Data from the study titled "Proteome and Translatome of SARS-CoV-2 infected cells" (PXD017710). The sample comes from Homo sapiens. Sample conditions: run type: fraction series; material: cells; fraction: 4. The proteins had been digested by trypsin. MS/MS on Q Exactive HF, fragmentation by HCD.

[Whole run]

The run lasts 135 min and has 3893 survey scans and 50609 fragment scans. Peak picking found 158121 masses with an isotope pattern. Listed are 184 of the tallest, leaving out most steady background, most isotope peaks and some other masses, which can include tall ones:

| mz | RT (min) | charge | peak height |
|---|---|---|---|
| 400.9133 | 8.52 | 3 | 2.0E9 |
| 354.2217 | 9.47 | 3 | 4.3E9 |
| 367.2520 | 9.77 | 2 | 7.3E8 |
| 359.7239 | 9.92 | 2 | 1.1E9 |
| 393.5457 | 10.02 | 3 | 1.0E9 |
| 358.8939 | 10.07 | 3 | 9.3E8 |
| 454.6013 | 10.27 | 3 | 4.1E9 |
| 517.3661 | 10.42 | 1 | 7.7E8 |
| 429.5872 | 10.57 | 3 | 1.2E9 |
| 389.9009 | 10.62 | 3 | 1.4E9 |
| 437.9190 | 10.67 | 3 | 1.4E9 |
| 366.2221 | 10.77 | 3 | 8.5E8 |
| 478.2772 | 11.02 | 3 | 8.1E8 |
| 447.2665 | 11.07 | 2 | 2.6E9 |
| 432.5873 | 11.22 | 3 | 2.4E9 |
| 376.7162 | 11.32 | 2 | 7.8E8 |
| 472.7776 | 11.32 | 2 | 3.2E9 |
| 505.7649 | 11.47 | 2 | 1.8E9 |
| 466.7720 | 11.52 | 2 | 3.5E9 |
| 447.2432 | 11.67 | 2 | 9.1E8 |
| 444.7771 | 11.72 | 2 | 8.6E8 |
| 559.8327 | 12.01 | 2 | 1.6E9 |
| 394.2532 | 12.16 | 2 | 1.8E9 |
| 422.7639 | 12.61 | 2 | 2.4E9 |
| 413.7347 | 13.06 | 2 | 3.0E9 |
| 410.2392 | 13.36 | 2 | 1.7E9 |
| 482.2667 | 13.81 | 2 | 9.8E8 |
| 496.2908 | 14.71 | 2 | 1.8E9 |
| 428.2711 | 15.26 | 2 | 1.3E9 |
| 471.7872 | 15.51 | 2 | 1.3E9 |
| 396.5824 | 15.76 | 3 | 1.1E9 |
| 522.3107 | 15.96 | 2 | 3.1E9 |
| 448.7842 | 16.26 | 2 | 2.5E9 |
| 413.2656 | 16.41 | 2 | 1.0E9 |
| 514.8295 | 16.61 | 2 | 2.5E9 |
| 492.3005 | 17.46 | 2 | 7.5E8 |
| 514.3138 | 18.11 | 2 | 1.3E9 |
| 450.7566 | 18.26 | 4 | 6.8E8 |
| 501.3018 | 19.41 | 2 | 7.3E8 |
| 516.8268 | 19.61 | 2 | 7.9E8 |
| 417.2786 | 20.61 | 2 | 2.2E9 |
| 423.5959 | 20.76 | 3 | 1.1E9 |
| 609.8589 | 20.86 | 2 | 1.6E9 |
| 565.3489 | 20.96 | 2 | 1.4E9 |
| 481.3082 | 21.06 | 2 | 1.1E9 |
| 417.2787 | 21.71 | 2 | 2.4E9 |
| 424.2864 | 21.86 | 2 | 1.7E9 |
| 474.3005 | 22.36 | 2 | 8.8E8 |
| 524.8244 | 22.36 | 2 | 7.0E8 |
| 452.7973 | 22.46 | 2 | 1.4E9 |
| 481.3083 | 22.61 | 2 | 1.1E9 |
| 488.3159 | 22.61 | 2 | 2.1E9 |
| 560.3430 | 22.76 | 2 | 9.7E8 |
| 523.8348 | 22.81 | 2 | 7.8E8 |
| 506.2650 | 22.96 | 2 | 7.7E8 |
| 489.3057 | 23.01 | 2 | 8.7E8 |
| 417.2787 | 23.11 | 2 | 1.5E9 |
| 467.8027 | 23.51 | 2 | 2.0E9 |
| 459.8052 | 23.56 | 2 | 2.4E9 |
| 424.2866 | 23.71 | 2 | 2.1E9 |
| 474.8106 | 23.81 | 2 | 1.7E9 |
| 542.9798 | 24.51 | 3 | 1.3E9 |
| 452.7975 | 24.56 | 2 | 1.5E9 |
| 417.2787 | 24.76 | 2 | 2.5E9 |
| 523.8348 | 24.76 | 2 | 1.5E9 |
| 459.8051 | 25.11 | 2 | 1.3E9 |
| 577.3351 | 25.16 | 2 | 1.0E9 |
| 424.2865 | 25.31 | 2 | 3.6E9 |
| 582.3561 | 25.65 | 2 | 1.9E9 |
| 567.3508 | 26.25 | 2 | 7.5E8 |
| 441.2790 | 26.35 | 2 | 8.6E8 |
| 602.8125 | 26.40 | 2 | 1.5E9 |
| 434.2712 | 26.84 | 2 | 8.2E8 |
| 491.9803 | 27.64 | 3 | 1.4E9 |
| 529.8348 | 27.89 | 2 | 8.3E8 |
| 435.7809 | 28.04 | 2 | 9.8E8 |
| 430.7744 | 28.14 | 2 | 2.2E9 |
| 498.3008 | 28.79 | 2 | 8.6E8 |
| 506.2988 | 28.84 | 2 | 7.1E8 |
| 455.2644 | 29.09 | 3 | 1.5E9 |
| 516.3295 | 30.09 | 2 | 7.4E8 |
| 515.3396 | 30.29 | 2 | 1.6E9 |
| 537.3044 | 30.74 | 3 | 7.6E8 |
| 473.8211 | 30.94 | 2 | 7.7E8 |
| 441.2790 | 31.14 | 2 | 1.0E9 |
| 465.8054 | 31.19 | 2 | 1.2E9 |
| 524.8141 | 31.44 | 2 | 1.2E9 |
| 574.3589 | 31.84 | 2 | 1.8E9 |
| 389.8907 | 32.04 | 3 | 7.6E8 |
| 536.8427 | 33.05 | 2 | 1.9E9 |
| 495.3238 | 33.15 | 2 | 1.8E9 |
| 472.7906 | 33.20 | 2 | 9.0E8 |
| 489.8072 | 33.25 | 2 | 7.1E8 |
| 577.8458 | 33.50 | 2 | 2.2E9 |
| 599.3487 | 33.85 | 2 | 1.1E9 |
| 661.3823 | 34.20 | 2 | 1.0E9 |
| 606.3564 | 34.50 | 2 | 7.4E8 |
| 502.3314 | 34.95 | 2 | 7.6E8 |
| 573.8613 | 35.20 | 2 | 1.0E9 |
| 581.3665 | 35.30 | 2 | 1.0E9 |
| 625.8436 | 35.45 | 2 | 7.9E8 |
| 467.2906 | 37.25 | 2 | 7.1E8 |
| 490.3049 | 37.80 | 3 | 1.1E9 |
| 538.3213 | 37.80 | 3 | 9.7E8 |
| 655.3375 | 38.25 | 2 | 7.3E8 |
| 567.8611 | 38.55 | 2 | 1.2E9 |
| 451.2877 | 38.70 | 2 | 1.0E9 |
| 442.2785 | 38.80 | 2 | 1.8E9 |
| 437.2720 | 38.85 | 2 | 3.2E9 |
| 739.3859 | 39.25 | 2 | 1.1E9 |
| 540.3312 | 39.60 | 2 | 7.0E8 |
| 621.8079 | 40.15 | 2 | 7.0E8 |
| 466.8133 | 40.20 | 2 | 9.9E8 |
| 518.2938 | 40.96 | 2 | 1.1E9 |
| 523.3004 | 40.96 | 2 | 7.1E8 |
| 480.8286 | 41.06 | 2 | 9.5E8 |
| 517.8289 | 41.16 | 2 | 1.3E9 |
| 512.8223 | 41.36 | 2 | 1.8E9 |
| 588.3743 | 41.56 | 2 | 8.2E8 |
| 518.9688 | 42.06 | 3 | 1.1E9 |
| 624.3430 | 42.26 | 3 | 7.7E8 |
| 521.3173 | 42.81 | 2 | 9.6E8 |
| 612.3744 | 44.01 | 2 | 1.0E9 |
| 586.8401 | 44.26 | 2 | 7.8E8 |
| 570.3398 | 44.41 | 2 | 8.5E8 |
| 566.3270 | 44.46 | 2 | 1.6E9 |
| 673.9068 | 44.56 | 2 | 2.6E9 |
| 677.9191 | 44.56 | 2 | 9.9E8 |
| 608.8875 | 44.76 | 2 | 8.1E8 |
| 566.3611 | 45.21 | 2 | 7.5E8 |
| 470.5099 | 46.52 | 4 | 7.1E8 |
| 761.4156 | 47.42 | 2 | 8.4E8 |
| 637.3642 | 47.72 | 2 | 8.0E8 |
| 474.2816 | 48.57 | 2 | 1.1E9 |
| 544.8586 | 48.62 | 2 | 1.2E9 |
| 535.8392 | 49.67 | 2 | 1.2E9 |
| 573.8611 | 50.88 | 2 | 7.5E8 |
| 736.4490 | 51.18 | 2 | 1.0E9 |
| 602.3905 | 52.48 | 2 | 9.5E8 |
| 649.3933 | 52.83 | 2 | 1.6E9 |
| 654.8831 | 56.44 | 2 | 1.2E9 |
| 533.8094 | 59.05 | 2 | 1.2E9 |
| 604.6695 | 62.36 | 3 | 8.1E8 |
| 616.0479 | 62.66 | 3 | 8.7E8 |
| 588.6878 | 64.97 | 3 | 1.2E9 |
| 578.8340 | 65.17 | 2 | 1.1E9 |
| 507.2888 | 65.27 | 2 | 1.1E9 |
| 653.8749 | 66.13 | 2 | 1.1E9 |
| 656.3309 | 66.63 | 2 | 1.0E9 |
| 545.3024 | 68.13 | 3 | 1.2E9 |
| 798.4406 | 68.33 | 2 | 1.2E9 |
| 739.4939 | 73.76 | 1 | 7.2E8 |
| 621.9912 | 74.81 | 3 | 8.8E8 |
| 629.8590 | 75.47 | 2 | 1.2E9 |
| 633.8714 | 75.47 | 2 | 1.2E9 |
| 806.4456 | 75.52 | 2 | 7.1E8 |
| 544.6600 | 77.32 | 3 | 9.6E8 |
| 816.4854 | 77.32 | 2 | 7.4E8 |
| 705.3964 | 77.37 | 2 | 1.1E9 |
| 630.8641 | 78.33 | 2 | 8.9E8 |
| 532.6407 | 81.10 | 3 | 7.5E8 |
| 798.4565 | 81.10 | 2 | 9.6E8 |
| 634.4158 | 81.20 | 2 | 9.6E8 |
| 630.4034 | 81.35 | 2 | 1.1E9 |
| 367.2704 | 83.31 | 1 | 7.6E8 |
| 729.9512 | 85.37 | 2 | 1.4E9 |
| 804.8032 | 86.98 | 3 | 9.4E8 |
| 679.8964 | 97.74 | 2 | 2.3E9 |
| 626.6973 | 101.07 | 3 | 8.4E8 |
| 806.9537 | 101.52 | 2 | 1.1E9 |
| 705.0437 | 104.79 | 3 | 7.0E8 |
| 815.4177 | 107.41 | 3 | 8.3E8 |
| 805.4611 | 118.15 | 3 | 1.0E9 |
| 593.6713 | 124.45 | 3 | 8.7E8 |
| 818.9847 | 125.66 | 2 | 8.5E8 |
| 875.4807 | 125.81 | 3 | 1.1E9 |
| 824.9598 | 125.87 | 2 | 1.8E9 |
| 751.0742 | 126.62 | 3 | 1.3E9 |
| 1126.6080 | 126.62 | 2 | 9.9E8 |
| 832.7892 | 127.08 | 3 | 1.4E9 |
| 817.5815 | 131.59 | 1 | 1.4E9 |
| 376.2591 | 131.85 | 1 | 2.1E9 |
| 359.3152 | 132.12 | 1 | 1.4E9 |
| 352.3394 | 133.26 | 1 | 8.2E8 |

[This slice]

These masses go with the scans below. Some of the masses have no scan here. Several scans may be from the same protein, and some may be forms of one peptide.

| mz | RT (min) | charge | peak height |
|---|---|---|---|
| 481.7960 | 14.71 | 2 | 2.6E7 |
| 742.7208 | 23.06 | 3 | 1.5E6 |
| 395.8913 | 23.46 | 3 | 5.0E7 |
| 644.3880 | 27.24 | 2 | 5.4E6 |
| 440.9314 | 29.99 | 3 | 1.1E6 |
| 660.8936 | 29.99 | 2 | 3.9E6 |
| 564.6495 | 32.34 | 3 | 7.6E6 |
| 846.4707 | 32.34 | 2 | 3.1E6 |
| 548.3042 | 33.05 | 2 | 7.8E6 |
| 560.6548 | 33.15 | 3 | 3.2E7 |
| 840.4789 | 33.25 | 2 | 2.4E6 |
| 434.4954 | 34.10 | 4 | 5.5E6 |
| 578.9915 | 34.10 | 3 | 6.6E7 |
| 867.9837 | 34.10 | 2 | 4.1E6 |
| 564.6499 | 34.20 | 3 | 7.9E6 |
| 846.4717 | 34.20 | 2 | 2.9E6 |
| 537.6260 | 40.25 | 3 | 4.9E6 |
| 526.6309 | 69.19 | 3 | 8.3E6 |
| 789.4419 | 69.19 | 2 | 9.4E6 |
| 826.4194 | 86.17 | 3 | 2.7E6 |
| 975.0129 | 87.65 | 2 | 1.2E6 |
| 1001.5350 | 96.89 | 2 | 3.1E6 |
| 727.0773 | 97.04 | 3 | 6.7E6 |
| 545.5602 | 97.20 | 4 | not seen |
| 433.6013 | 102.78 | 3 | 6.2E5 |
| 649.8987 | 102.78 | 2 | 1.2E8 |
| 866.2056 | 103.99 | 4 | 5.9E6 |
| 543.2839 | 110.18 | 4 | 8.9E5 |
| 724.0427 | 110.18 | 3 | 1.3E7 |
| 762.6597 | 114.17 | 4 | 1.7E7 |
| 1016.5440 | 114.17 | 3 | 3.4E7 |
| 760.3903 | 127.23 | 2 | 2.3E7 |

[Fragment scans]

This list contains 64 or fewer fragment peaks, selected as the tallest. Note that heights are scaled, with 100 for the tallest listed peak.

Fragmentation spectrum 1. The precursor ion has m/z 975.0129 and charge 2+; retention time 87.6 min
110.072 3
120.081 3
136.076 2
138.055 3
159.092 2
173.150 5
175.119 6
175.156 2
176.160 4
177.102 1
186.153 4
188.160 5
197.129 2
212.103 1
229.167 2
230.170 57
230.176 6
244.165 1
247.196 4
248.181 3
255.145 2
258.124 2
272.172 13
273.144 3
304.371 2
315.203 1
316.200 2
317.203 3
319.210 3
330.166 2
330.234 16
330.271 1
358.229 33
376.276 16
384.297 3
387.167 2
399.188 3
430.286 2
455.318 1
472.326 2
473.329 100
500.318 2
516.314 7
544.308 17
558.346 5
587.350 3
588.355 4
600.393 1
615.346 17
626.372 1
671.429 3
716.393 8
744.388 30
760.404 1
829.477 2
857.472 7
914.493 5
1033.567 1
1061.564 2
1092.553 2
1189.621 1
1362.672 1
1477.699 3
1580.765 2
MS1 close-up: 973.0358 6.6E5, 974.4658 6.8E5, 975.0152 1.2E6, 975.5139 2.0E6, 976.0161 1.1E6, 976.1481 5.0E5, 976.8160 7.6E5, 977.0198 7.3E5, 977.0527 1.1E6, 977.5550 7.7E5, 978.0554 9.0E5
Labelled peaks:
120.081: immonium F
159.092: immonium W
230.170: cleaved tag
258.124: WA internal
330.234: a1
358.229: b1
376.276: y1
387.167: WAE internal
455.318: y2-H2O
473.329: y2
516.314: a2
544.308: b2
587.350: a3
588.355: y3
615.346: b3
716.393: a4
744.388: b4
760.404: y5
829.477: a5
857.472: b5
914.493: b6
1033.567: a7
1061.564: b7
1092.553: y8
1189.621: b8
Top hit: [TMT6plex]-QWAEIGFQGDDPK[TMT6plex] (confident)

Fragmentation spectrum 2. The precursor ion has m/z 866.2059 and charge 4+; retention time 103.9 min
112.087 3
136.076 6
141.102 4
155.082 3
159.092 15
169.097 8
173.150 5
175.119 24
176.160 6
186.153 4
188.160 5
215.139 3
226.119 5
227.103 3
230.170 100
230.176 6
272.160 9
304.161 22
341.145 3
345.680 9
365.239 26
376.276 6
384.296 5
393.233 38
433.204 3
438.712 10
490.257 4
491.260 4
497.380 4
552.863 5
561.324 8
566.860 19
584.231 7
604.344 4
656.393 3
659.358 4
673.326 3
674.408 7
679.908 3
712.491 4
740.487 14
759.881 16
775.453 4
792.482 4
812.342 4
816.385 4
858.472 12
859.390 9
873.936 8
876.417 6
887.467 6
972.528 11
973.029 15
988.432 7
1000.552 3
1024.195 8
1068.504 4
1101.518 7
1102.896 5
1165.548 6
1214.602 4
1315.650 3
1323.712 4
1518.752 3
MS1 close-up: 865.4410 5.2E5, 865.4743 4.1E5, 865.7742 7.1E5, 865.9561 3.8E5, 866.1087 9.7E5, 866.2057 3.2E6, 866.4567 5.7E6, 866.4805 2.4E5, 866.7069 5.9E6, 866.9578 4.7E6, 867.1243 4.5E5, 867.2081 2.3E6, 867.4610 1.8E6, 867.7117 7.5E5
Labelled peaks:
112.087: immonium R-NH3
136.076: immonium Y
141.102: PA-CO internal
159.092: immonium W
169.097: PA internal
175.119: y1
215.139: LT internal
227.103: PE internal
230.170: cleaved tag
304.161: y2
341.145: PEN internal
345.680: y5^2
365.239: a1
393.233: b1
433.204: y3
438.712: y7^2
561.324: b3
566.860: b6^2
584.231: PENQD internal
656.393: b4-H2O
673.326: y5-NH3
674.408: b4
679.908: b8^2
740.487: PALTK[TMT6plex] internal
759.881: y12^2
775.453: b5
858.472: b11^2
859.390: y7-NH3
873.936: y14^2
876.417: y7
972.528: b13^2
973.029: b13^2 isotope
988.432: y8-NH3
1101.518: y9-NH3
1165.548: y19^2
1214.602: y10-NH3
1315.650: y11-NH3
1518.752: y12
Top hit: [TMT6plex]-YPALTK[TMT6plex]PENQDIDWTLLEGETREER (confident)

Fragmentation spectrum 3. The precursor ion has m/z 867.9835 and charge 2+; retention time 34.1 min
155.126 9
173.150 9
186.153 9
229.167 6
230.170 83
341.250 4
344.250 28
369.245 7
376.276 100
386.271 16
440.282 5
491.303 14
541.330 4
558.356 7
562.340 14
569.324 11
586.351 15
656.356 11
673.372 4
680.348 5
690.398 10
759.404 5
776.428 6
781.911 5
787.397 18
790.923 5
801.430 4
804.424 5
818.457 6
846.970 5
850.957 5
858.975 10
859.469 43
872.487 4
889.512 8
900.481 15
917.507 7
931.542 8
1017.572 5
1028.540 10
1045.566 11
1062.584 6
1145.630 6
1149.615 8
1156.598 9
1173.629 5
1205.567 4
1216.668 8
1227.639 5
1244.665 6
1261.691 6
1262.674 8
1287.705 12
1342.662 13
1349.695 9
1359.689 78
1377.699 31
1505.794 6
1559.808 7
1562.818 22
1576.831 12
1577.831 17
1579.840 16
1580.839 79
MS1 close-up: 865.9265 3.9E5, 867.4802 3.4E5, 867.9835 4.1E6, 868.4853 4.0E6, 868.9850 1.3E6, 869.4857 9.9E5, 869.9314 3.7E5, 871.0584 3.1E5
Labelled peaks:
230.170: cleaved tag
376.276: y1
386.271: b1
440.282: b2-NH3
491.303: y2
558.356: a3
562.340: y3
569.324: b3-NH3
586.351: b3
656.356: b4-NH3
680.348: b10^2
690.398: y4
776.428: a5
787.397: b5-NH3
801.430: y5-NH3
804.424: b5
818.457: y5
858.975: precursor-H2O^2
859.469: precursor-NH3^2
889.512: a6
900.481: b6-NH3
917.507: b6
931.542: y6
1017.572: a7
1028.540: b7-NH3
1045.566: b7
1062.584: y7
1145.630: a8
1149.615: y8
1156.598: b8-NH3
1173.629: b8
1216.668: a9
1227.639: b9-NH3
1244.665: b9
1342.662: b10-NH3
1349.695: y10
1359.689: b10
Top hit: [TMT6plex]-RAESMLQQADK[TMT6plex] (confident)

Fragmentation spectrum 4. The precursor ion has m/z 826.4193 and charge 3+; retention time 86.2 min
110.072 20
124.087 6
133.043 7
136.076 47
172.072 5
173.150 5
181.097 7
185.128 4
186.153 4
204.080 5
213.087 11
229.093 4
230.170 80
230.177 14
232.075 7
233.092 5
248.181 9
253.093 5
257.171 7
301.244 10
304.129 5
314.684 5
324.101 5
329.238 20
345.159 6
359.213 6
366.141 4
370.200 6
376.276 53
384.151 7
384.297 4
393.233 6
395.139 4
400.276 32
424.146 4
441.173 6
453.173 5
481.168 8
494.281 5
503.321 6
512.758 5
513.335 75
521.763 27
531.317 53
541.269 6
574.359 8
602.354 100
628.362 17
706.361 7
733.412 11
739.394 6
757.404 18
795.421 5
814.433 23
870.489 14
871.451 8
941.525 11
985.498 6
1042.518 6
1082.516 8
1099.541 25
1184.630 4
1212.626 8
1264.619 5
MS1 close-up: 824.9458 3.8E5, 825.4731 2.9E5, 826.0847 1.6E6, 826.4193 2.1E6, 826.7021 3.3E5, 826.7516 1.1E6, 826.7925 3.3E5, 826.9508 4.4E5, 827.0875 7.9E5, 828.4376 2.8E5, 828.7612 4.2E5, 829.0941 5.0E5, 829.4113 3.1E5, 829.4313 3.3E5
Labelled peaks:
110.072: immonium H
133.043: immonium C(cam)
136.076: immonium Y
172.072: GN internal
185.128: AL internal
204.080: C[Carbamidomethyl]A-CO internal
213.087: PD internal
229.093: GNG internal
230.170: cleaved tag
232.075: C[Carbamidomethyl]A internal
253.093: DH internal
257.171: y2^2
301.244: a1
314.684: y3^2
324.101: YC[Carbamidomethyl] internal
329.238: b1
345.159: C[Carbamidomethyl]AL internal
370.200: y4-H2O^2
376.276: y1
384.151: PDGN internal
395.139: YC[Carbamidomethyl]A internal
400.276: b2
441.173: PDGNG internal
503.321: a3
513.335: y2
531.317: b3
574.359: a4
602.354: b4
628.362: y3
739.394: y4-H2O
757.404: y4
814.433: b6
870.489: y5
871.451: b7
941.525: y6
985.498: b8
1042.518: b9
1082.516: b10-NH3
1099.541: b10
1184.630: a11
1212.626: b11
1264.619: y8
Top hit: [TMT6plex]-VAMAPDGNGGLYC[Carbamidomethyl]ALEDHK[TMT6plex] as its M+1 isotope (confident)

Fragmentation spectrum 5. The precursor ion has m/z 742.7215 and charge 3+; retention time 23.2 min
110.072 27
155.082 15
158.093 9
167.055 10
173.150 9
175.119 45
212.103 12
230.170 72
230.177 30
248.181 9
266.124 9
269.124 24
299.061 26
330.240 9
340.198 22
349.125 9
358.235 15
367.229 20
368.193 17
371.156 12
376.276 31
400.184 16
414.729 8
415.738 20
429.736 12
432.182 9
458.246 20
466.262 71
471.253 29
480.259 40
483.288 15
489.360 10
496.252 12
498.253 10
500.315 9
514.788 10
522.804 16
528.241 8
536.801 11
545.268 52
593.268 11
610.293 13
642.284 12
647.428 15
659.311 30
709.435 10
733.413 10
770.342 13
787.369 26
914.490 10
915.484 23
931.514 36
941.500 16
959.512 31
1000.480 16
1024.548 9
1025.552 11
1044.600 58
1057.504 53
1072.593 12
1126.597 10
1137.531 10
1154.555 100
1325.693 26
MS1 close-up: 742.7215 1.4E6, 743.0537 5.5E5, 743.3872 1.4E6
Labelled peaks:
155.082: PG internal
158.093: y1-NH3
175.119: y1
212.103: NP internal
230.170: cleaved tag
269.124: PGGG internal
368.193: PGGGV internal
371.156: PSAD internal
429.736: b6^2
471.253: b7-H2O^2
480.259: b7^2
483.288: b2-NH3
496.252: PGGGVQ internal
500.315: b2
528.241: y5-NH3
536.801: b8^2
545.268: y5
642.284: y6-NH3
659.311: y6
770.342: y7-NH3
787.369: y7
931.514: a7
941.500: b7-H2O
959.512: b7
1000.480: y10
1044.600: a8
1057.504: y11
1072.593: b8
1137.531: y12-NH3
1154.555: y12
Top hit: [TMT6plex]-RNPSSSTLPGGGVQNPSADR (confident)

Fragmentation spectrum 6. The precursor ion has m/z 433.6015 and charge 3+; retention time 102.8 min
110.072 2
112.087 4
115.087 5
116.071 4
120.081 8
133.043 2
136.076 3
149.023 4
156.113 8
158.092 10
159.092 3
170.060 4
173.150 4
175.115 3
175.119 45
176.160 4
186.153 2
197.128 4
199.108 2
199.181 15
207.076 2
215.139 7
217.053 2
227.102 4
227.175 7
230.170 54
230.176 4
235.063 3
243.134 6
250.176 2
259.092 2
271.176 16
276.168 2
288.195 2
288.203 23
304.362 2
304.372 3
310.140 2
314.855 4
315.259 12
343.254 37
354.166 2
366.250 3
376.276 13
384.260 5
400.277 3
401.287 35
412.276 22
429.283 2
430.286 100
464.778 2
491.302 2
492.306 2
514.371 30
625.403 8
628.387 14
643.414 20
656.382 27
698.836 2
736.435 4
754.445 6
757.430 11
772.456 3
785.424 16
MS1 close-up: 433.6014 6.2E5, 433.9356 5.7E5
Labelled peaks:
112.087: immonium R-NH3
158.092: y1-NH3
175.119: y1
199.108: PE-CO internal
199.181: LL-CO internal
215.139: EL-CO internal
227.102: PE internal
227.175: LL internal
230.170: cleaved tag
243.134: EL internal
259.092: EE internal
271.176: y2-NH3
288.203: y2
315.259: a1
343.254: b1
384.260: y3-NH3
401.287: y3
412.276: b2-H2O
430.286: b2
514.371: y4
625.403: y5-H2O
628.387: a4
643.414: y5
656.382: b4
754.445: y6-H2O
757.430: a5
772.456: y6
785.424: b5
Top hit: [TMT6plex]-LSPEELLLR (confident)

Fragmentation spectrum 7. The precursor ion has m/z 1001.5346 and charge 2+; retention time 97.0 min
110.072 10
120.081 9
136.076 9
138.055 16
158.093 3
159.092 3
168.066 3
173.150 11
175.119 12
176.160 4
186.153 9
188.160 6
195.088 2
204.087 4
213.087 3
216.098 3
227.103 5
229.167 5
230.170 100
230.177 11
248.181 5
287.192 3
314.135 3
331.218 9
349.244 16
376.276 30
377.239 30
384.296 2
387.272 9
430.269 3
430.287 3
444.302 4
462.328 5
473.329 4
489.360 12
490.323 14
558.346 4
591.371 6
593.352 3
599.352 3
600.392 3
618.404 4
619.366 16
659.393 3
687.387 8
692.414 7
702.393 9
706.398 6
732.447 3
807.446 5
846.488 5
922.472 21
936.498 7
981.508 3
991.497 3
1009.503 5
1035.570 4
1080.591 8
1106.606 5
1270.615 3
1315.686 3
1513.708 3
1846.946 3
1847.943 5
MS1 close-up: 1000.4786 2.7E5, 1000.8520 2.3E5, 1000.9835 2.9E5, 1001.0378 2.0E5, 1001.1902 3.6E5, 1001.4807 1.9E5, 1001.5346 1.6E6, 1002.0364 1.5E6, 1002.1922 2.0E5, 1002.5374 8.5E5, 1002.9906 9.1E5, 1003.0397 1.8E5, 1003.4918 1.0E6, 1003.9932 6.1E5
Labelled peaks:
120.081: immonium F
230.170: cleaved tag
349.244: a1
376.276: y1
377.239: b1
462.328: a2
489.360: y2
490.323: b2
591.371: a3
600.392: y3-H2O
618.404: y3
619.366: b3
706.398: b4
732.447: y4
807.446: b5
846.488: y5
922.472: b6
981.508: a7
991.497: b7-H2O
1009.503: b7
1080.591: y7
1270.615: b9
1513.708: b11
Top hit: [TMT6plex]-FLESTDSFNNELK[TMT6plex] (confident)
Probably co-isolated: [TMT6plex]-SLYQSAGVAPESFEYIEAHGTGTK[TMT6plex] [z=3] - b2 430.287, b3 593.352, y5 692.414, b7 936.498, b8 1035.570, b9 1106.606

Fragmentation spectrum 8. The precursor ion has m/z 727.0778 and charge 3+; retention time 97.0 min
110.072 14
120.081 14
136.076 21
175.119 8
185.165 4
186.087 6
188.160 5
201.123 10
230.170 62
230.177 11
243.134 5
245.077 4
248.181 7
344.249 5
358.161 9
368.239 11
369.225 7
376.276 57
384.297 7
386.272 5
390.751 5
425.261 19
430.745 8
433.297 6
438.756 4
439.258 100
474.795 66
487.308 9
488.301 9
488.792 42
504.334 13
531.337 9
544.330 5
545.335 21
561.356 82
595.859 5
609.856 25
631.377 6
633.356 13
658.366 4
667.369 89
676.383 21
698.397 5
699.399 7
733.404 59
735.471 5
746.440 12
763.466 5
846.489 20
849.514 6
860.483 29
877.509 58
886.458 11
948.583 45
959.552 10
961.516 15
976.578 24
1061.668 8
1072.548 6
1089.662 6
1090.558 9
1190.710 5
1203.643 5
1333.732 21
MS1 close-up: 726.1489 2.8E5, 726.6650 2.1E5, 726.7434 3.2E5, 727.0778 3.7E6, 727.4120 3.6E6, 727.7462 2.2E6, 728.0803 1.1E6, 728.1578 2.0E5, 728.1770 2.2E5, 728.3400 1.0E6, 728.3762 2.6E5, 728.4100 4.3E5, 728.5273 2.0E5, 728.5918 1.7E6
Labelled peaks:
136.076: immonium Y
186.087: GQ internal
230.170: cleaved tag
243.134: LE internal
245.077: ED internal
358.161: LED internal
376.276: y1
386.272: b1
430.745: b5-NH3^2
439.258: b5^2
487.308: y2-NH3
488.792: b6^2
504.334: y2
544.330: y3-NH3
545.335: b7^2
561.356: y3
609.856: b8^2
633.356: b3-NH3
658.366: y4-H2O
667.369: b9^2
676.383: y4
733.404: y5
735.471: a4
746.440: b4-NH3
763.466: b4
846.489: y6
849.514: a5
860.483: b5-NH3
877.509: b5
948.583: a6
959.552: b6-NH3
961.516: y7
976.578: b6
1061.668: a7
1072.548: y8-H2O
1089.662: b7
1090.558: y8
1203.643: y9
1333.732: b9
Top hit: [TMT6plex]-RYTLNVLEDLGDGQK[TMT6plex] (confident)

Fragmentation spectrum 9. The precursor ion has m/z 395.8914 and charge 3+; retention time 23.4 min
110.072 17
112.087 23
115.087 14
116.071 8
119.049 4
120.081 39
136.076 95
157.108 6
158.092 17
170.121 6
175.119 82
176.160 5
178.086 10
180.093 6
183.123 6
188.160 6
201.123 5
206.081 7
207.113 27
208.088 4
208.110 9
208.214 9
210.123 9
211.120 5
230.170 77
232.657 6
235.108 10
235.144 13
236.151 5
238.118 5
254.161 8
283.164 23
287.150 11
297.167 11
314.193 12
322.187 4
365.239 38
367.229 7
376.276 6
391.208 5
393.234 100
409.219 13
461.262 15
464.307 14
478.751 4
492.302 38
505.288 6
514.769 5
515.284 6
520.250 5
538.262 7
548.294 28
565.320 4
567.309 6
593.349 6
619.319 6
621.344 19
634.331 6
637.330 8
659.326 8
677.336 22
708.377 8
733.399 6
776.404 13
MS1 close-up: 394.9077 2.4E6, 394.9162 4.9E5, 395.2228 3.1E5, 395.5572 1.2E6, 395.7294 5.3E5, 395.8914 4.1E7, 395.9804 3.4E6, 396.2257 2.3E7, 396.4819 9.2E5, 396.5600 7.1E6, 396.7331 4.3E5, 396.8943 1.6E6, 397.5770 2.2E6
Labelled peaks:
112.087: immonium R-NH3
120.081: immonium F
136.076: immonium Y
157.108: y1-H2O
158.092: y1-NH3
175.119: y1
207.113: SF-CO internal
230.170: cleaved tag
235.108: SF internal
283.164: y4^2
314.193: y2-NH3
365.239: a1
391.208: SFR internal
393.234: b1
461.262: y3-NH3
464.307: a2
492.302: b2
520.250: ESFR internal
548.294: y4-NH3
565.320: y4
593.349: a3
621.344: b3
677.336: y5-NH3
708.377: b4
776.404: y6-NH3
Top hit: [TMT6plex]-YVESFRR (confident)

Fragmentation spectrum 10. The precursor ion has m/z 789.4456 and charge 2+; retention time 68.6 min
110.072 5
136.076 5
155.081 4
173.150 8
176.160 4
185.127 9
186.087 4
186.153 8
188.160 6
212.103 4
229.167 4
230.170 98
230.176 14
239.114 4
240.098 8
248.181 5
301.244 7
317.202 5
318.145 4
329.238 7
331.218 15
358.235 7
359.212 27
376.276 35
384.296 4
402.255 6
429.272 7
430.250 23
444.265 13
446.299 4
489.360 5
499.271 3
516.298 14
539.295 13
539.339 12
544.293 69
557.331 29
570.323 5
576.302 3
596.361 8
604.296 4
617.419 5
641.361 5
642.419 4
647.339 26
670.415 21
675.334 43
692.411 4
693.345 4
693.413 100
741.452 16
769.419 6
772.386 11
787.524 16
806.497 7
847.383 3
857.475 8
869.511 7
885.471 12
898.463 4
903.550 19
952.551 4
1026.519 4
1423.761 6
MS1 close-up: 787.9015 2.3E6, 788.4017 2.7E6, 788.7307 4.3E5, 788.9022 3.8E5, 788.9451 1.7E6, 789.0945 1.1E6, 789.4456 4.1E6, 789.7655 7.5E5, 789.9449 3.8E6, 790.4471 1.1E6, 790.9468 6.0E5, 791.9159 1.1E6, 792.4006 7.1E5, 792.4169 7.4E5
Labelled peaks:
136.076: immonium Y
155.081: PG internal
186.087: AN internal
230.170: cleaved tag
318.145: PGY internal
331.218: a1
359.212: b1
376.276: y1
402.255: a2
430.250: b2
516.298: a3
539.339: y2
544.293: b3
596.361: y3
647.339: a4
675.334: b4
693.413: y4
772.386: b5
806.497: y5
857.475: a6
885.471: b6
903.550: y6
Top hit: [TMT6plex]-EANMPLPGYK[TMT6plex] (confident)

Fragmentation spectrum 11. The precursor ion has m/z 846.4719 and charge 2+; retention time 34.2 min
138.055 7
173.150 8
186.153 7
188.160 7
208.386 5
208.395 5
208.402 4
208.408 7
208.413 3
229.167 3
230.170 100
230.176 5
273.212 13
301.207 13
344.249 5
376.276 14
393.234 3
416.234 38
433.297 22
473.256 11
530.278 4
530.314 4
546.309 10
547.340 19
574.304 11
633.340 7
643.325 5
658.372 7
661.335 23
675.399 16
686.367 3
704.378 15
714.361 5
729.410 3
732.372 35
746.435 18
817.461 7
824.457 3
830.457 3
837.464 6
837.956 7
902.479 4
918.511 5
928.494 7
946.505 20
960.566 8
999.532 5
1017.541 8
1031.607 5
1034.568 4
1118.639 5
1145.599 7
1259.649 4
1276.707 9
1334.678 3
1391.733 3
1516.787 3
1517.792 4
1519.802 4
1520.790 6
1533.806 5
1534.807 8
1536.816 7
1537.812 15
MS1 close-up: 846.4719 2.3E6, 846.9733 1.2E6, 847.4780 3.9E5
Labelled peaks:
230.170: cleaved tag
273.212: a1
301.207: b1
376.276: y1
416.234: b2
433.297: y2
473.256: b3
530.314: y3-NH3
546.309: a4
547.340: y3
574.304: b4
633.340: a5
643.325: b5-H2O
658.372: y4-NH3
661.335: b5
675.399: y4
704.378: a6
714.361: b6-H2O
729.410: y5-NH3
732.372: b6
746.435: y5
830.457: y6-NH3
837.464: precursor-H2O^2
837.956: precursor-NH3^2
918.511: a8
928.494: b8-H2O
946.505: b8
960.566: y7
999.532: b9-H2O
1017.541: b9
1031.607: y8
1118.639: y9
1145.599: b10
1259.649: b11
1276.707: y11
1391.733: y12
Top hit: [TMT6plex]-AN[Deamidated]GTSALTAQNGK[TMT6plex] (confident)

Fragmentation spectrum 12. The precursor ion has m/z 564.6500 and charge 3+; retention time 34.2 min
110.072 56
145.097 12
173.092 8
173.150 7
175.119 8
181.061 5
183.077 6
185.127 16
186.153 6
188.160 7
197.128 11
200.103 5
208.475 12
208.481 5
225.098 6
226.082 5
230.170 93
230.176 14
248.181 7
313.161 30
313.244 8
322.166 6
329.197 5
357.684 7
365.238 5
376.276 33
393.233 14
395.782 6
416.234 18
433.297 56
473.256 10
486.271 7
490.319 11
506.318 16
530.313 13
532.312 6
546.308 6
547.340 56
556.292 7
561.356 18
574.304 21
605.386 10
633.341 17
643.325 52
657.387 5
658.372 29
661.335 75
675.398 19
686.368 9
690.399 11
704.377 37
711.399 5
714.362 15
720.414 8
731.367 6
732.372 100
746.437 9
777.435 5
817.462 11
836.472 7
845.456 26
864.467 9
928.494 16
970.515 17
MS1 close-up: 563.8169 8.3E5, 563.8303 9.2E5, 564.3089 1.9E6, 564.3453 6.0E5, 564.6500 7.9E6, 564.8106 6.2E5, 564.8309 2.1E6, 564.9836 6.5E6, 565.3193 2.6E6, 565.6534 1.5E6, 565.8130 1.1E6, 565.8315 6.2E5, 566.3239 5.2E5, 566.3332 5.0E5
Same neutral mass as scan 11, in a different charge state and at about the same time. The peaks in common include scan 11's b4, b5, b6, y1, y2, y3, y4 and y5.
Labelled peaks:
145.097: TA-CO internal
173.092: TA internal
185.127: AL internal
200.103: AQ internal
230.170: cleaved tag
376.276: y1
416.234: b2
433.297: y2
473.256: b3
530.313: y3-NH3
546.308: a4
547.340: y3
556.292: b4-H2O
574.304: b4
633.341: a5
643.325: b5-H2O
657.387: y4-H2O
658.372: y4-NH3
661.335: b5
675.398: y4
704.377: a6
714.362: b6-H2O
732.372: b6
746.437: y5
817.462: a7
845.456: b7
928.494: b8-H2O
Top hit: [TMT6plex]-AN[Deamidated]GTSALTAQNGK[TMT6plex] (confident)

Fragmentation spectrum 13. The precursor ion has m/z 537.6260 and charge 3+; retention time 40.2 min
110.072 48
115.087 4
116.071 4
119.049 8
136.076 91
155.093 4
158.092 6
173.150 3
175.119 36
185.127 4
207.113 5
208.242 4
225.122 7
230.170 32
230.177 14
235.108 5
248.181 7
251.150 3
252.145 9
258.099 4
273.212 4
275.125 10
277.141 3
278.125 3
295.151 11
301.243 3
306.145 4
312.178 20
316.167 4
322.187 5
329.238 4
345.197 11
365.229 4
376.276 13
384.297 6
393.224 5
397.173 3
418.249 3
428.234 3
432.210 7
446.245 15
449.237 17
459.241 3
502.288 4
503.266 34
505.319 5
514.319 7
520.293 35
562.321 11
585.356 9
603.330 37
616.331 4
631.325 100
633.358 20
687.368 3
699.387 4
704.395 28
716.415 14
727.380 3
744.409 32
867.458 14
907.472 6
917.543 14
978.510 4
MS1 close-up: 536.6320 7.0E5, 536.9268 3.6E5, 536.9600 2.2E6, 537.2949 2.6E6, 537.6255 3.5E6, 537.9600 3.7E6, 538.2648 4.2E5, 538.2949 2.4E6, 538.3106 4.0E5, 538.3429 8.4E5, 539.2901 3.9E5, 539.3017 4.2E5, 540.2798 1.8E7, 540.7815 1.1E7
Labelled peaks:
110.072: immonium H
136.076: immonium Y
158.092: y1-NH3
175.119: y1
185.127: AL internal
207.113: YA-CO internal
225.122: y3^2
230.170: cleaved tag
235.108: YA internal
251.150: LH internal
275.125: HH internal
295.151: y2-NH3
306.145: YAA internal
312.178: y2
322.187: ALH internal
345.197: b1
393.224: AALH internal
418.249: a2
428.234: b2-H2O
432.210: y3-NH3
446.245: b2
449.237: y3
503.266: b3
562.321: y4
603.330: a4
616.331: y5-NH3
631.325: b4
633.358: y5
687.368: y6-NH3
704.395: y6
716.415: a5
727.380: b5-NH3
744.409: b5
867.458: y7
907.472: b6
978.510: b7
Top hit: [TMT6plex]-DTGQLYAALHHR (confident)

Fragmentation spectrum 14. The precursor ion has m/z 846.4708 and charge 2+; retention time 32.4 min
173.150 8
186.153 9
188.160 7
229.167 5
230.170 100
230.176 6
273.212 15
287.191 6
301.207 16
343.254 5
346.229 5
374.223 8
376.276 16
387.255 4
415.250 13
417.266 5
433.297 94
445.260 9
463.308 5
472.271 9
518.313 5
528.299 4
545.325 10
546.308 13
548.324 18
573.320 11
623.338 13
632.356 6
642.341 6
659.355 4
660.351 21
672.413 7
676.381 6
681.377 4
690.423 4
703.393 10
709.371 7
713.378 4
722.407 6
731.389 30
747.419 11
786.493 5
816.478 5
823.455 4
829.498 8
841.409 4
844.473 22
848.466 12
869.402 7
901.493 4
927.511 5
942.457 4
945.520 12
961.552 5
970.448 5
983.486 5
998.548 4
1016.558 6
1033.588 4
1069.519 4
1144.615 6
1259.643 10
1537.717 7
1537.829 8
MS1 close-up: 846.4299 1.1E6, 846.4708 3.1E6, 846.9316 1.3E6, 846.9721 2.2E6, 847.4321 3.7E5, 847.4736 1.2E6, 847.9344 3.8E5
Same precursor as scan 11, but 2 min earlier. A modification may sit on another residue here, which would move the fragments between the two sites. Shared peaks include scan 11's b1, b11, y1 and y2.
Labelled peaks:
230.170: cleaved tag
273.212: a1
301.207: b1
376.276: y1
387.255: a2
415.250: b2
433.297: y2
472.271: b3
545.325: a4
548.324: y3
573.320: b4
632.356: a5
642.341: b5-H2O
659.355: y4-NH3
660.351: b5
676.381: y4
703.393: a6
713.378: b6-H2O
731.389: b6
747.419: y5
816.478: a7
844.473: b7
848.466: y6
927.511: b8-H2O
945.520: b8
961.552: y7
998.548: b9-H2O
1016.558: b9
1144.615: b10
1259.643: b11
Top hit: [TMT6plex]-ANGTSALTAQN[Deamidated]GK[TMT6plex] (confident)

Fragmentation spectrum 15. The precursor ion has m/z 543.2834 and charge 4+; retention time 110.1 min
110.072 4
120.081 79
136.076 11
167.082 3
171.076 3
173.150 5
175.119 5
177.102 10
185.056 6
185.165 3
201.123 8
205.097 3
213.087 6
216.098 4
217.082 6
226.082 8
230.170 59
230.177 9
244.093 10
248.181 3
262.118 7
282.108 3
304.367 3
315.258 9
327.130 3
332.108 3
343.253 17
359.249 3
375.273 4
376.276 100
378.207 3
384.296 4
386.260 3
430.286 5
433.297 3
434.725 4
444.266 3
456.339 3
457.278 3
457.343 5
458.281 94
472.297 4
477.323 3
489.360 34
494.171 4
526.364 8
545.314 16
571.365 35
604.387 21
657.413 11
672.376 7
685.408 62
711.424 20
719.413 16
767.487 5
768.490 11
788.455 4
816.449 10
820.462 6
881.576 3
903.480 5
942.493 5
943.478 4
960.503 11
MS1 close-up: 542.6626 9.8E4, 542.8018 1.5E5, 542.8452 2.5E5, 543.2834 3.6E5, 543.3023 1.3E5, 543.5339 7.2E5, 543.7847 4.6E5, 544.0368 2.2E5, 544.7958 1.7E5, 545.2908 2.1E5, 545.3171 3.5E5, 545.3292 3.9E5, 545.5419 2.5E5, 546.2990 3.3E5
Labelled peaks:
120.081: immonium F
177.102: GF-CO internal
205.097: GF internal
216.098: NE-CO internal
217.082: TD internal
226.082: NE-H2O internal
230.170: cleaved tag
244.093: NE internal
262.118: FN internal
315.258: a1
332.108: TDD internal
343.253: b1
359.249: y1-NH3
376.276: y1
430.286: a2
458.281: b2
489.360: y2
571.365: b3
604.387: y3
657.413: a4
685.408: b4
719.413: y4
788.455: a5
816.449: b5
820.462: y5
903.480: b6
942.493: b7-H2O
943.478: b7-NH3
960.503: b7
Top hit: [TMT6plex]-IDINMSGFNETDDLK[TMT6plex] (confident)

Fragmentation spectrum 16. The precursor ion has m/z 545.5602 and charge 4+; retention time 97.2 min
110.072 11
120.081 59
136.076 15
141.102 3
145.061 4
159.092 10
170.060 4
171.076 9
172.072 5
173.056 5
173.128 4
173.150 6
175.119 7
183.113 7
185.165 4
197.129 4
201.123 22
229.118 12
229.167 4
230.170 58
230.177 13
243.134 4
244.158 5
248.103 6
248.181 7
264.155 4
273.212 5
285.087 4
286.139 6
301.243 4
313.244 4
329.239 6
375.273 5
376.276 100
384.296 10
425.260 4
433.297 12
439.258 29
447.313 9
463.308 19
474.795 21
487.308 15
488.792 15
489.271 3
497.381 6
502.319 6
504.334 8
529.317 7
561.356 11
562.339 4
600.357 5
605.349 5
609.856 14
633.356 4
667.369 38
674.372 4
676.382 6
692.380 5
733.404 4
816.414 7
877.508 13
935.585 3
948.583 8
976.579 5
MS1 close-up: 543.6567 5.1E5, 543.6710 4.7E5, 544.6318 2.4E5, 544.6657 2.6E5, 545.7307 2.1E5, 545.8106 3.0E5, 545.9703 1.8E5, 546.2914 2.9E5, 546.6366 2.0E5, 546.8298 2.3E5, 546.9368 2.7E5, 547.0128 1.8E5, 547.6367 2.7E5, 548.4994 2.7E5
The same neutral mass as scan 8, at another charge and at about the same time. The peaks in common include scan 8's b6^2, b8^2, b9^2, y1, y2, y3, y4 and y5.
Labelled peaks:
136.076: immonium Y
230.170: cleaved tag
244.158: y2-NH3^2
286.139: DLG internal
376.276: y1
439.258: b5^2
487.308: y2-NH3
488.792: b6^2
504.334: y2
561.356: y3
609.856: b8^2
633.356: b3-NH3
667.369: b9^2
676.382: y4
733.404: y5
877.508: b5
948.583: a6
976.579: b6
Top hit: [TMT6plex]-RYTLNVLEDLGDGQK[TMT6plex] (confident)

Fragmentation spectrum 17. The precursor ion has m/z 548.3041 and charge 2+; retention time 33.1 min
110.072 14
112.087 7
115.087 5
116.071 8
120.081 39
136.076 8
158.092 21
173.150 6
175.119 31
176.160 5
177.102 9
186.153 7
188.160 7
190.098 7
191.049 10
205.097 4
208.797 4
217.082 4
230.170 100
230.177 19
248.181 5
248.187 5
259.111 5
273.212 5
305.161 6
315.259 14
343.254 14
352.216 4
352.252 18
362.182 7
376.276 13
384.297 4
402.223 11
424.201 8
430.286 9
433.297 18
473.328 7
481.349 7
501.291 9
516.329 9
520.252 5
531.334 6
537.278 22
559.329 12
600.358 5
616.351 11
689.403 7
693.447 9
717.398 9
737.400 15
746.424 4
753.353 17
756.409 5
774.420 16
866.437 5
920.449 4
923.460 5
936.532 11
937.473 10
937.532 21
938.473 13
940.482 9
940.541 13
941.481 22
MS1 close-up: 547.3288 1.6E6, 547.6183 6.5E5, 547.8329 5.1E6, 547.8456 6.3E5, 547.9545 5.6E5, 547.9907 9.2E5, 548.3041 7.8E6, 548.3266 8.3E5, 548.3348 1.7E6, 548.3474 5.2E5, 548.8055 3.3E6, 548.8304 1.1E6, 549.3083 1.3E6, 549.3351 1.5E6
Labelled peaks:
112.087: immonium R-NH3
120.081: immonium F
158.092: y1-NH3
175.119: y1
230.170: cleaved tag
305.161: y2-NH3
315.259: a1
343.254: b1
362.182: y3-NH3
430.286: b2
520.252: y5-NH3
531.334: a3
537.278: y5
559.329: b3
616.351: b4
689.403: a5
717.398: b5
746.424: a6
753.353: y7
756.409: b6-H2O
774.420: b6
Top hit: [TMT6plex]-ISEGTGFR (confident)

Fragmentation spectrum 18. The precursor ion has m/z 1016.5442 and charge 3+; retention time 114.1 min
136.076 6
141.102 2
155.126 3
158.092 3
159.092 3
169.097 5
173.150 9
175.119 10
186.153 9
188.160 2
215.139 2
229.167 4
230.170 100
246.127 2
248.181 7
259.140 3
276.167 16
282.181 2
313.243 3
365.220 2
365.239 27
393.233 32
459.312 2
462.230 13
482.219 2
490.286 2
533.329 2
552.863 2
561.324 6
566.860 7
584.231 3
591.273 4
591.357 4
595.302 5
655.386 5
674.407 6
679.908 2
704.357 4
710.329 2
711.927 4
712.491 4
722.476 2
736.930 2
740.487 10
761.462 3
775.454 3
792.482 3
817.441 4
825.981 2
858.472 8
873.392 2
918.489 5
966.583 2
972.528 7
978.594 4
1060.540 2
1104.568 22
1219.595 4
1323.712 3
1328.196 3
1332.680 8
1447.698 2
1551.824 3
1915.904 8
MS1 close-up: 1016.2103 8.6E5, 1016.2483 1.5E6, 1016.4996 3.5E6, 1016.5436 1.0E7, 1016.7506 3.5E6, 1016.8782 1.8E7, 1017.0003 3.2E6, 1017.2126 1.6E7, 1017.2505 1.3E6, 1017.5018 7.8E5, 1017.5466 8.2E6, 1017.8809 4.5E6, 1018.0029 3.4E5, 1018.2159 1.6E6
Compared with scan 2, this peptide measures about 414.18 Da lighter. Recurring here: scan 2's b3, b4, b5, b6^2, b8^2, b11^2, b13^2 and y1. Shifted by that mass: that scan's y7 to 462.230 (y4 here), y12 to 1104.568 (y9 here).
Labelled peaks:
136.076: immonium Y
141.102: PA-CO internal
158.092: y1-NH3
159.092: immonium W
169.097: PA internal
175.119: y1
215.139: LT internal
230.170: cleaved tag
259.140: y2-NH3
276.167: y2
282.181: PAL internal
365.239: a1
393.233: b1
459.312: TK[TMT6plex] internal
462.230: y4
490.286: b2
533.329: a3
561.324: b3
566.860: b6^2
584.231: PENQD internal
591.273: y5
674.407: b4
679.908: b8^2
704.357: y6
736.930: b9^2
740.487: PALTK[TMT6plex] internal
775.454: b5
817.441: y7
858.472: b11^2
918.489: y8
972.528: b13^2
1104.568: y9
1219.595: y10
1328.196: y21^2
1332.680: y11
1447.698: y12
1915.904: y16
Top hit: [TMT6plex]-YPALTK[TMT6plex]PENQDIDWTLLEGETR (confident)

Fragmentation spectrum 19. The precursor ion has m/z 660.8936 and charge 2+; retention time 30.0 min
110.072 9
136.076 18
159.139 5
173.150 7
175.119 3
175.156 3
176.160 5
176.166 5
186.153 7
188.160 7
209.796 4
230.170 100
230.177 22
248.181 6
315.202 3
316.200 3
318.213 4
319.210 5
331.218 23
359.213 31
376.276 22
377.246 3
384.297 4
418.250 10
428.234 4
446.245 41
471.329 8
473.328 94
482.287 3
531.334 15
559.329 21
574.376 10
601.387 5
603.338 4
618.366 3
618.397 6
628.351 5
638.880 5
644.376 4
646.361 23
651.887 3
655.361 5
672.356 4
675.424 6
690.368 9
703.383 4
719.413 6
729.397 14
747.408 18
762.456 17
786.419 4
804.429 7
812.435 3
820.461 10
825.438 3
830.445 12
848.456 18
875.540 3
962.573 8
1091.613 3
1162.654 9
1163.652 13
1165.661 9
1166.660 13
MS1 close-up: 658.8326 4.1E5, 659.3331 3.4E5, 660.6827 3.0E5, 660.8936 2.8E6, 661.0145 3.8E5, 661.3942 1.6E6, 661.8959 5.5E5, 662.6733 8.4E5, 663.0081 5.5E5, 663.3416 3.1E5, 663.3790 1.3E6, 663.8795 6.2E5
Labelled peaks:
230.170: cleaved tag
331.218: a1
359.213: b1
376.276: y1
418.250: a2
428.234: b2-H2O
446.245: b2
473.328: y2
531.334: a3
559.329: b3
574.376: y3
618.366: a4
628.351: b4-H2O
646.361: b4
651.887: precursor-H2O^2
675.424: y4
719.413: a5
729.397: b5-H2O
747.408: b5
762.456: y5
820.461: a6
830.445: b6-H2O
848.456: b6
875.540: y6
962.573: y7
Top hit: [TMT6plex]-ESISTTPK[TMT6plex] (confident)

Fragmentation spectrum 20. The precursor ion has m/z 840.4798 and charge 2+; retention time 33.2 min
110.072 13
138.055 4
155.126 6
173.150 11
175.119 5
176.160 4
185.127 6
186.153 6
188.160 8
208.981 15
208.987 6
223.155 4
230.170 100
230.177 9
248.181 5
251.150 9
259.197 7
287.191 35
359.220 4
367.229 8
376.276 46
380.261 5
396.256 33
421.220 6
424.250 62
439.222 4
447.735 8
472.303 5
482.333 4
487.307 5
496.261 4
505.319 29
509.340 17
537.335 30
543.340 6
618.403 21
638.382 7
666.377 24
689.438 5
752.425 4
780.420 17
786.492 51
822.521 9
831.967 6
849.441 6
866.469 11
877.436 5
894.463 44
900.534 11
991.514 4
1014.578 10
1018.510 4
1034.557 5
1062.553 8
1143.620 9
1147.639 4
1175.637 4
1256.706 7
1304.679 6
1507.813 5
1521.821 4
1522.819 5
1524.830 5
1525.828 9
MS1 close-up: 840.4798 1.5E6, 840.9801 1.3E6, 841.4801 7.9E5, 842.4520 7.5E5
Labelled peaks:
110.072: immonium H
185.127: AL internal
223.155: HL-CO internal
230.170: cleaved tag
251.150: HL internal
259.197: a1
287.191: b1
376.276: y1
396.256: a2
424.250: b2
439.222: b6-NH3^2
447.735: b6^2
487.307: y2-H2O
496.261: b7^2
505.319: y2
509.340: a3
537.335: b3
618.403: y3
638.382: a4
666.377: b4
689.438: y4
752.425: a5
780.420: b5
786.492: y5
831.967: precursor-NH3^2
866.469: a6
877.436: b6-NH3
894.463: b6
900.534: y6
991.514: b7
1014.578: y7
1034.557: a8
1062.553: b8
1143.620: y8
1147.639: a9
1175.637: b9
1256.706: y9
1304.679: b10
Top hit: [TMT6plex]-GHLENNPALEK[TMT6plex] (confident)

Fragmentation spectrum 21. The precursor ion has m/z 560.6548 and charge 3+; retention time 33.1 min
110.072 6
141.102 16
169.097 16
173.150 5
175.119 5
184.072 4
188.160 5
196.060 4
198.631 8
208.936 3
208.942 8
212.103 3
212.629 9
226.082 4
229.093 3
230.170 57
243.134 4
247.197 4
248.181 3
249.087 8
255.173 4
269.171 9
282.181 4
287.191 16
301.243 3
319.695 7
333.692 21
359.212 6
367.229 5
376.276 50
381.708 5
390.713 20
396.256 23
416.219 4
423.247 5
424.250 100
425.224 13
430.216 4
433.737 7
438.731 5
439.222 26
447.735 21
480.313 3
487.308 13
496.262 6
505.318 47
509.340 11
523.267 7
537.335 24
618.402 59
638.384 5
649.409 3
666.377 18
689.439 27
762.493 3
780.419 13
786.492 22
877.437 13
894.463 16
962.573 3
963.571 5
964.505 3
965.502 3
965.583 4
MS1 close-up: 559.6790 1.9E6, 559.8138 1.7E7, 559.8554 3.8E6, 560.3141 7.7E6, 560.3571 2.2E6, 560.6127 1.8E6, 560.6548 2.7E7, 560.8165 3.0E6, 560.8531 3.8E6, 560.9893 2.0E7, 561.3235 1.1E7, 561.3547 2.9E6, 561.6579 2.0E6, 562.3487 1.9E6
Same neutral mass as scan 20, in a different charge state and at about the same time. Recurring here: scan 20's b6, b6^2, b7^2, y1, y2, y3, y4 and y5.
Labelled peaks:
110.072: immonium H
141.102: PA-CO internal
169.097: PA internal
212.103: NP internal
212.629: b2^2
229.093: NN internal
230.170: cleaved tag
243.134: LE internal
269.171: b3^2
282.181: PAL internal
287.191: b1
333.692: b4^2
376.276: y1
381.708: b5-H2O^2
390.713: b5^2
396.256: a2
424.250: b2
438.731: b6-H2O^2
439.222: b6-NH3^2
447.735: b6^2
487.308: y2-H2O
496.262: b7^2
505.318: y2
509.340: a3
523.267: b8-NH3^2
537.335: b3
618.402: y3
638.384: a4
666.377: b4
689.439: y4
780.419: b5
786.492: y5
877.437: b6-NH3
894.463: b6
Top hit: [TMT6plex]-GHLENNPALEK[TMT6plex] (confident)

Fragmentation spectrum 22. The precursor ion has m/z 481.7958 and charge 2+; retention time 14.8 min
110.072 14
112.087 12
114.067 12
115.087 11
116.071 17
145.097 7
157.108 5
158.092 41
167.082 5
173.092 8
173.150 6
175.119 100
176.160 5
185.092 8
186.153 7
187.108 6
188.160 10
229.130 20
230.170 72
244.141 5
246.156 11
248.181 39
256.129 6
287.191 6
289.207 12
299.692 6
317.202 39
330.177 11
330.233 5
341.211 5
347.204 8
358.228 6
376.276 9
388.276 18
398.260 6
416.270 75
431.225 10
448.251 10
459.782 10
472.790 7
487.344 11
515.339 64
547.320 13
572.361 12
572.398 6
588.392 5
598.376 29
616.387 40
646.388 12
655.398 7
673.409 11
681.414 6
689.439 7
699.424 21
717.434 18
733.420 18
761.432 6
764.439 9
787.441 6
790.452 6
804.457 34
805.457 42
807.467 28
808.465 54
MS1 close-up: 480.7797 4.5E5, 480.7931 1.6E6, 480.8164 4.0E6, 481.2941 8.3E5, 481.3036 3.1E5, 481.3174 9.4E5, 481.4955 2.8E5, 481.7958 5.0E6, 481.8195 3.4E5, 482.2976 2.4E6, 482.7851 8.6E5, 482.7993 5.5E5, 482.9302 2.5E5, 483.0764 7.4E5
Labelled peaks:
112.087: immonium R-NH3
145.097: TA-CO internal
157.108: y1-H2O
158.092: y1-NH3
173.092: TA internal
175.119: y1
229.130: y2-NH3
230.170: cleaved tag
246.156: y2
289.207: a1
317.202: b1
330.177: y3-NH3
347.204: y3
388.276: a2
398.260: b2-H2O
416.270: b2
431.225: y4-NH3
448.251: y4
472.790: precursor-H2O^2
487.344: a3
515.339: b3
547.320: y5
588.392: a4
598.376: b4-H2O
616.387: b4
646.388: y6
689.439: a5
699.424: b5-H2O
717.434: b5
Top hit: [TMT6plex]-SVVTTAR (confident)

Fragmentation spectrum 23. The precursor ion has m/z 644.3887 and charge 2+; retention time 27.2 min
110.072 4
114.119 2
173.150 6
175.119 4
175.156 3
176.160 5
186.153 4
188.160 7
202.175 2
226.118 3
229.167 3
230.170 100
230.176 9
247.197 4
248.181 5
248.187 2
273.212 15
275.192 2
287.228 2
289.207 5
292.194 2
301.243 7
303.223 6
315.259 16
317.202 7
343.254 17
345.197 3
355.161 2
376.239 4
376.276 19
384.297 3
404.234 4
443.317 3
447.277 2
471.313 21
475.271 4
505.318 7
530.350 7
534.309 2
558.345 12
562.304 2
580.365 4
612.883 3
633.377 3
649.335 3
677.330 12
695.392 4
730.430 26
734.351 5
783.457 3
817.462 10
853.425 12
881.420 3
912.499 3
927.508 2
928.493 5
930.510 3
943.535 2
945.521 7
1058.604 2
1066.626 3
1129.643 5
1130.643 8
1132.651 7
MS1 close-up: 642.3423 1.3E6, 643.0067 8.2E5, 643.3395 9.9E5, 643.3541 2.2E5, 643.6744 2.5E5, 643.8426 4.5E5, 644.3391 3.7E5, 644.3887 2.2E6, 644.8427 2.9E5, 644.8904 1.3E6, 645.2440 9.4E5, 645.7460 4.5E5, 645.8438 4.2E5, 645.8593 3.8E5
Labelled peaks:
230.170: cleaved tag
315.259: a1
343.254: b1
355.161: PQE internal
376.276: y1
443.317: a2
471.313: b2
505.318: y2
530.350: a3
558.345: b3
633.377: y3
730.430: y4
783.457: b5
817.462: y5
912.499: b6
927.508: y6-H2O
928.493: y6-NH3
945.521: y6
Top hit: [TMT6plex]-IQSPQEK[TMT6plex] (confident)

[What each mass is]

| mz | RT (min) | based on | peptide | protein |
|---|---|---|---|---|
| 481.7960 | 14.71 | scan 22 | [TMT6plex]-SVVTTAR | SMARCE1 |
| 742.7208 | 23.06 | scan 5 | [TMT6plex]-RNPSSSTLPGGGVQNPSADR | GGA2 |
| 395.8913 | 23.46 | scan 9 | [TMT6plex]-YVESFRR | HNMT |
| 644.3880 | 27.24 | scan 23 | [TMT6plex]-IQSPQEK[TMT6plex] | GGA2 |
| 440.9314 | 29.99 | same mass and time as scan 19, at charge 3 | [TMT6plex]-ESISTTPK[TMT6plex] | DDX52 |
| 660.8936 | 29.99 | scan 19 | [TMT6plex]-ESISTTPK[TMT6plex] | DDX52 |
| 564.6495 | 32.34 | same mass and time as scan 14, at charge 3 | [TMT6plex]-ANGTSALTAQN[Deamidated]GK[TMT6plex] | NOLC1 |
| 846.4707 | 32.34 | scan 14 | [TMT6plex]-ANGTSALTAQN[Deamidated]GK[TMT6plex] | NOLC1 |
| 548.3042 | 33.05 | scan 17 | [TMT6plex]-ISEGTGFR | DDX52 |
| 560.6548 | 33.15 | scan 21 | [TMT6plex]-GHLENNPALEK[TMT6plex] | RPLP0P6 (or a close relative) |
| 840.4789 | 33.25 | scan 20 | [TMT6plex]-GHLENNPALEK[TMT6plex] | RPLP0P6 (or a close relative) |
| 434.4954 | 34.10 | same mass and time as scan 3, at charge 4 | [TMT6plex]-RAESMLQQADK[TMT6plex] | PLS3 |
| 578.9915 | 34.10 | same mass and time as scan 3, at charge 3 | [TMT6plex]-RAESMLQQADK[TMT6plex] | PLS3 |
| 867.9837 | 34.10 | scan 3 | [TMT6plex]-RAESMLQQADK[TMT6plex] | PLS3 |
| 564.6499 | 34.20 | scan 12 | [TMT6plex]-AN[Deamidated]GTSALTAQNGK[TMT6plex] | NOLC1 |
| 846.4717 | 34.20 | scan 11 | [TMT6plex]-AN[Deamidated]GTSALTAQNGK[TMT6plex] | NOLC1 |
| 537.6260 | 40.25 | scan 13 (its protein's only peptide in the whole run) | [TMT6plex]-DTGQLYAALHHR | RANBP3 (rests on one peptide) |
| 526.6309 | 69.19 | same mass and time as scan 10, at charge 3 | [TMT6plex]-EANMPLPGYK[TMT6plex] | PLS3 |
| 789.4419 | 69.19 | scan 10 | [TMT6plex]-EANMPLPGYK[TMT6plex] | PLS3 |
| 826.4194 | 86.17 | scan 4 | [TMT6plex]-VAMAPDGNGGLYC[Carbamidomethyl]ALEDHK[TMT6plex] as its M+1 isotope | UAP1L1 |
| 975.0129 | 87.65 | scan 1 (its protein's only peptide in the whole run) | [TMT6plex]-QWAEIGFQGDDPK[TMT6plex] | ELMOD2 (rests on one peptide) |
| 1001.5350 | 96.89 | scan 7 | [TMT6plex]-FLESTDSFNNELK[TMT6plex] | SMARCE1 |
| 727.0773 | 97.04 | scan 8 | [TMT6plex]-RYTLNVLEDLGDGQK[TMT6plex] | PLS3 |
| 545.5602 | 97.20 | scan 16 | [TMT6plex]-RYTLNVLEDLGDGQK[TMT6plex] | PLS3 |
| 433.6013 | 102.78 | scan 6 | [TMT6plex]-LSPEELLLR | PLS3 (or a close relative) |
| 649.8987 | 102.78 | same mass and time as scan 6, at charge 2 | [TMT6plex]-LSPEELLLR | PLS3 (or a close relative) |
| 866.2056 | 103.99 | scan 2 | [TMT6plex]-YPALTK[TMT6plex]PENQDIDWTLLEGETREER | PLS3 |
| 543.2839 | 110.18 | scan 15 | [TMT6plex]-IDINMSGFNETDDLK[TMT6plex] | PLS3 |
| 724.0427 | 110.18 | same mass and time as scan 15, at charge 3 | [TMT6plex]-IDINMSGFNETDDLK[TMT6plex] | PLS3 |
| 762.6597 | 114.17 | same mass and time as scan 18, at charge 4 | [TMT6plex]-YPALTK[TMT6plex]PENQDIDWTLLEGETR | PLS3 |
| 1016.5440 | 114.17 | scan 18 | [TMT6plex]-YPALTK[TMT6plex]PENQDIDWTLLEGETR | PLS3 |
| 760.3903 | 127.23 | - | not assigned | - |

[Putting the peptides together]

- Scans 2, 3, 6, 8, 10, 15, 16 and 18: 7 peptides of Plastin-3 (PLS3, P13797). These scans cover residues 43-52, 267-275, 321-346, 377-401 and 504-518 of its 630 residues. 1 of the peptides could also come from a close relative.
- Scans 5 and 23: 2 peptides of ADP-ribosylation factor-binding protein GGA2 (GGA2, Q9UJY4). These scans cover residues 71-77 and 397-416 of its 613 residues.
- Scans 7 and 22: 2 peptides of SWI/SNF-related matrix-associated actin-dependent regulator of chromatin subfamily E member 1 (SMARCE1, Q969G3). These scans cover residues 217-223 and 259-271 of its 411 residues.
- Scans 17 and 19: 2 peptides of Probable ATP-dependent RNA helicase DDX52 (DDX52, Q9Y2R4). These scans cover residues 257-264 and 564-571 of its 599 residues.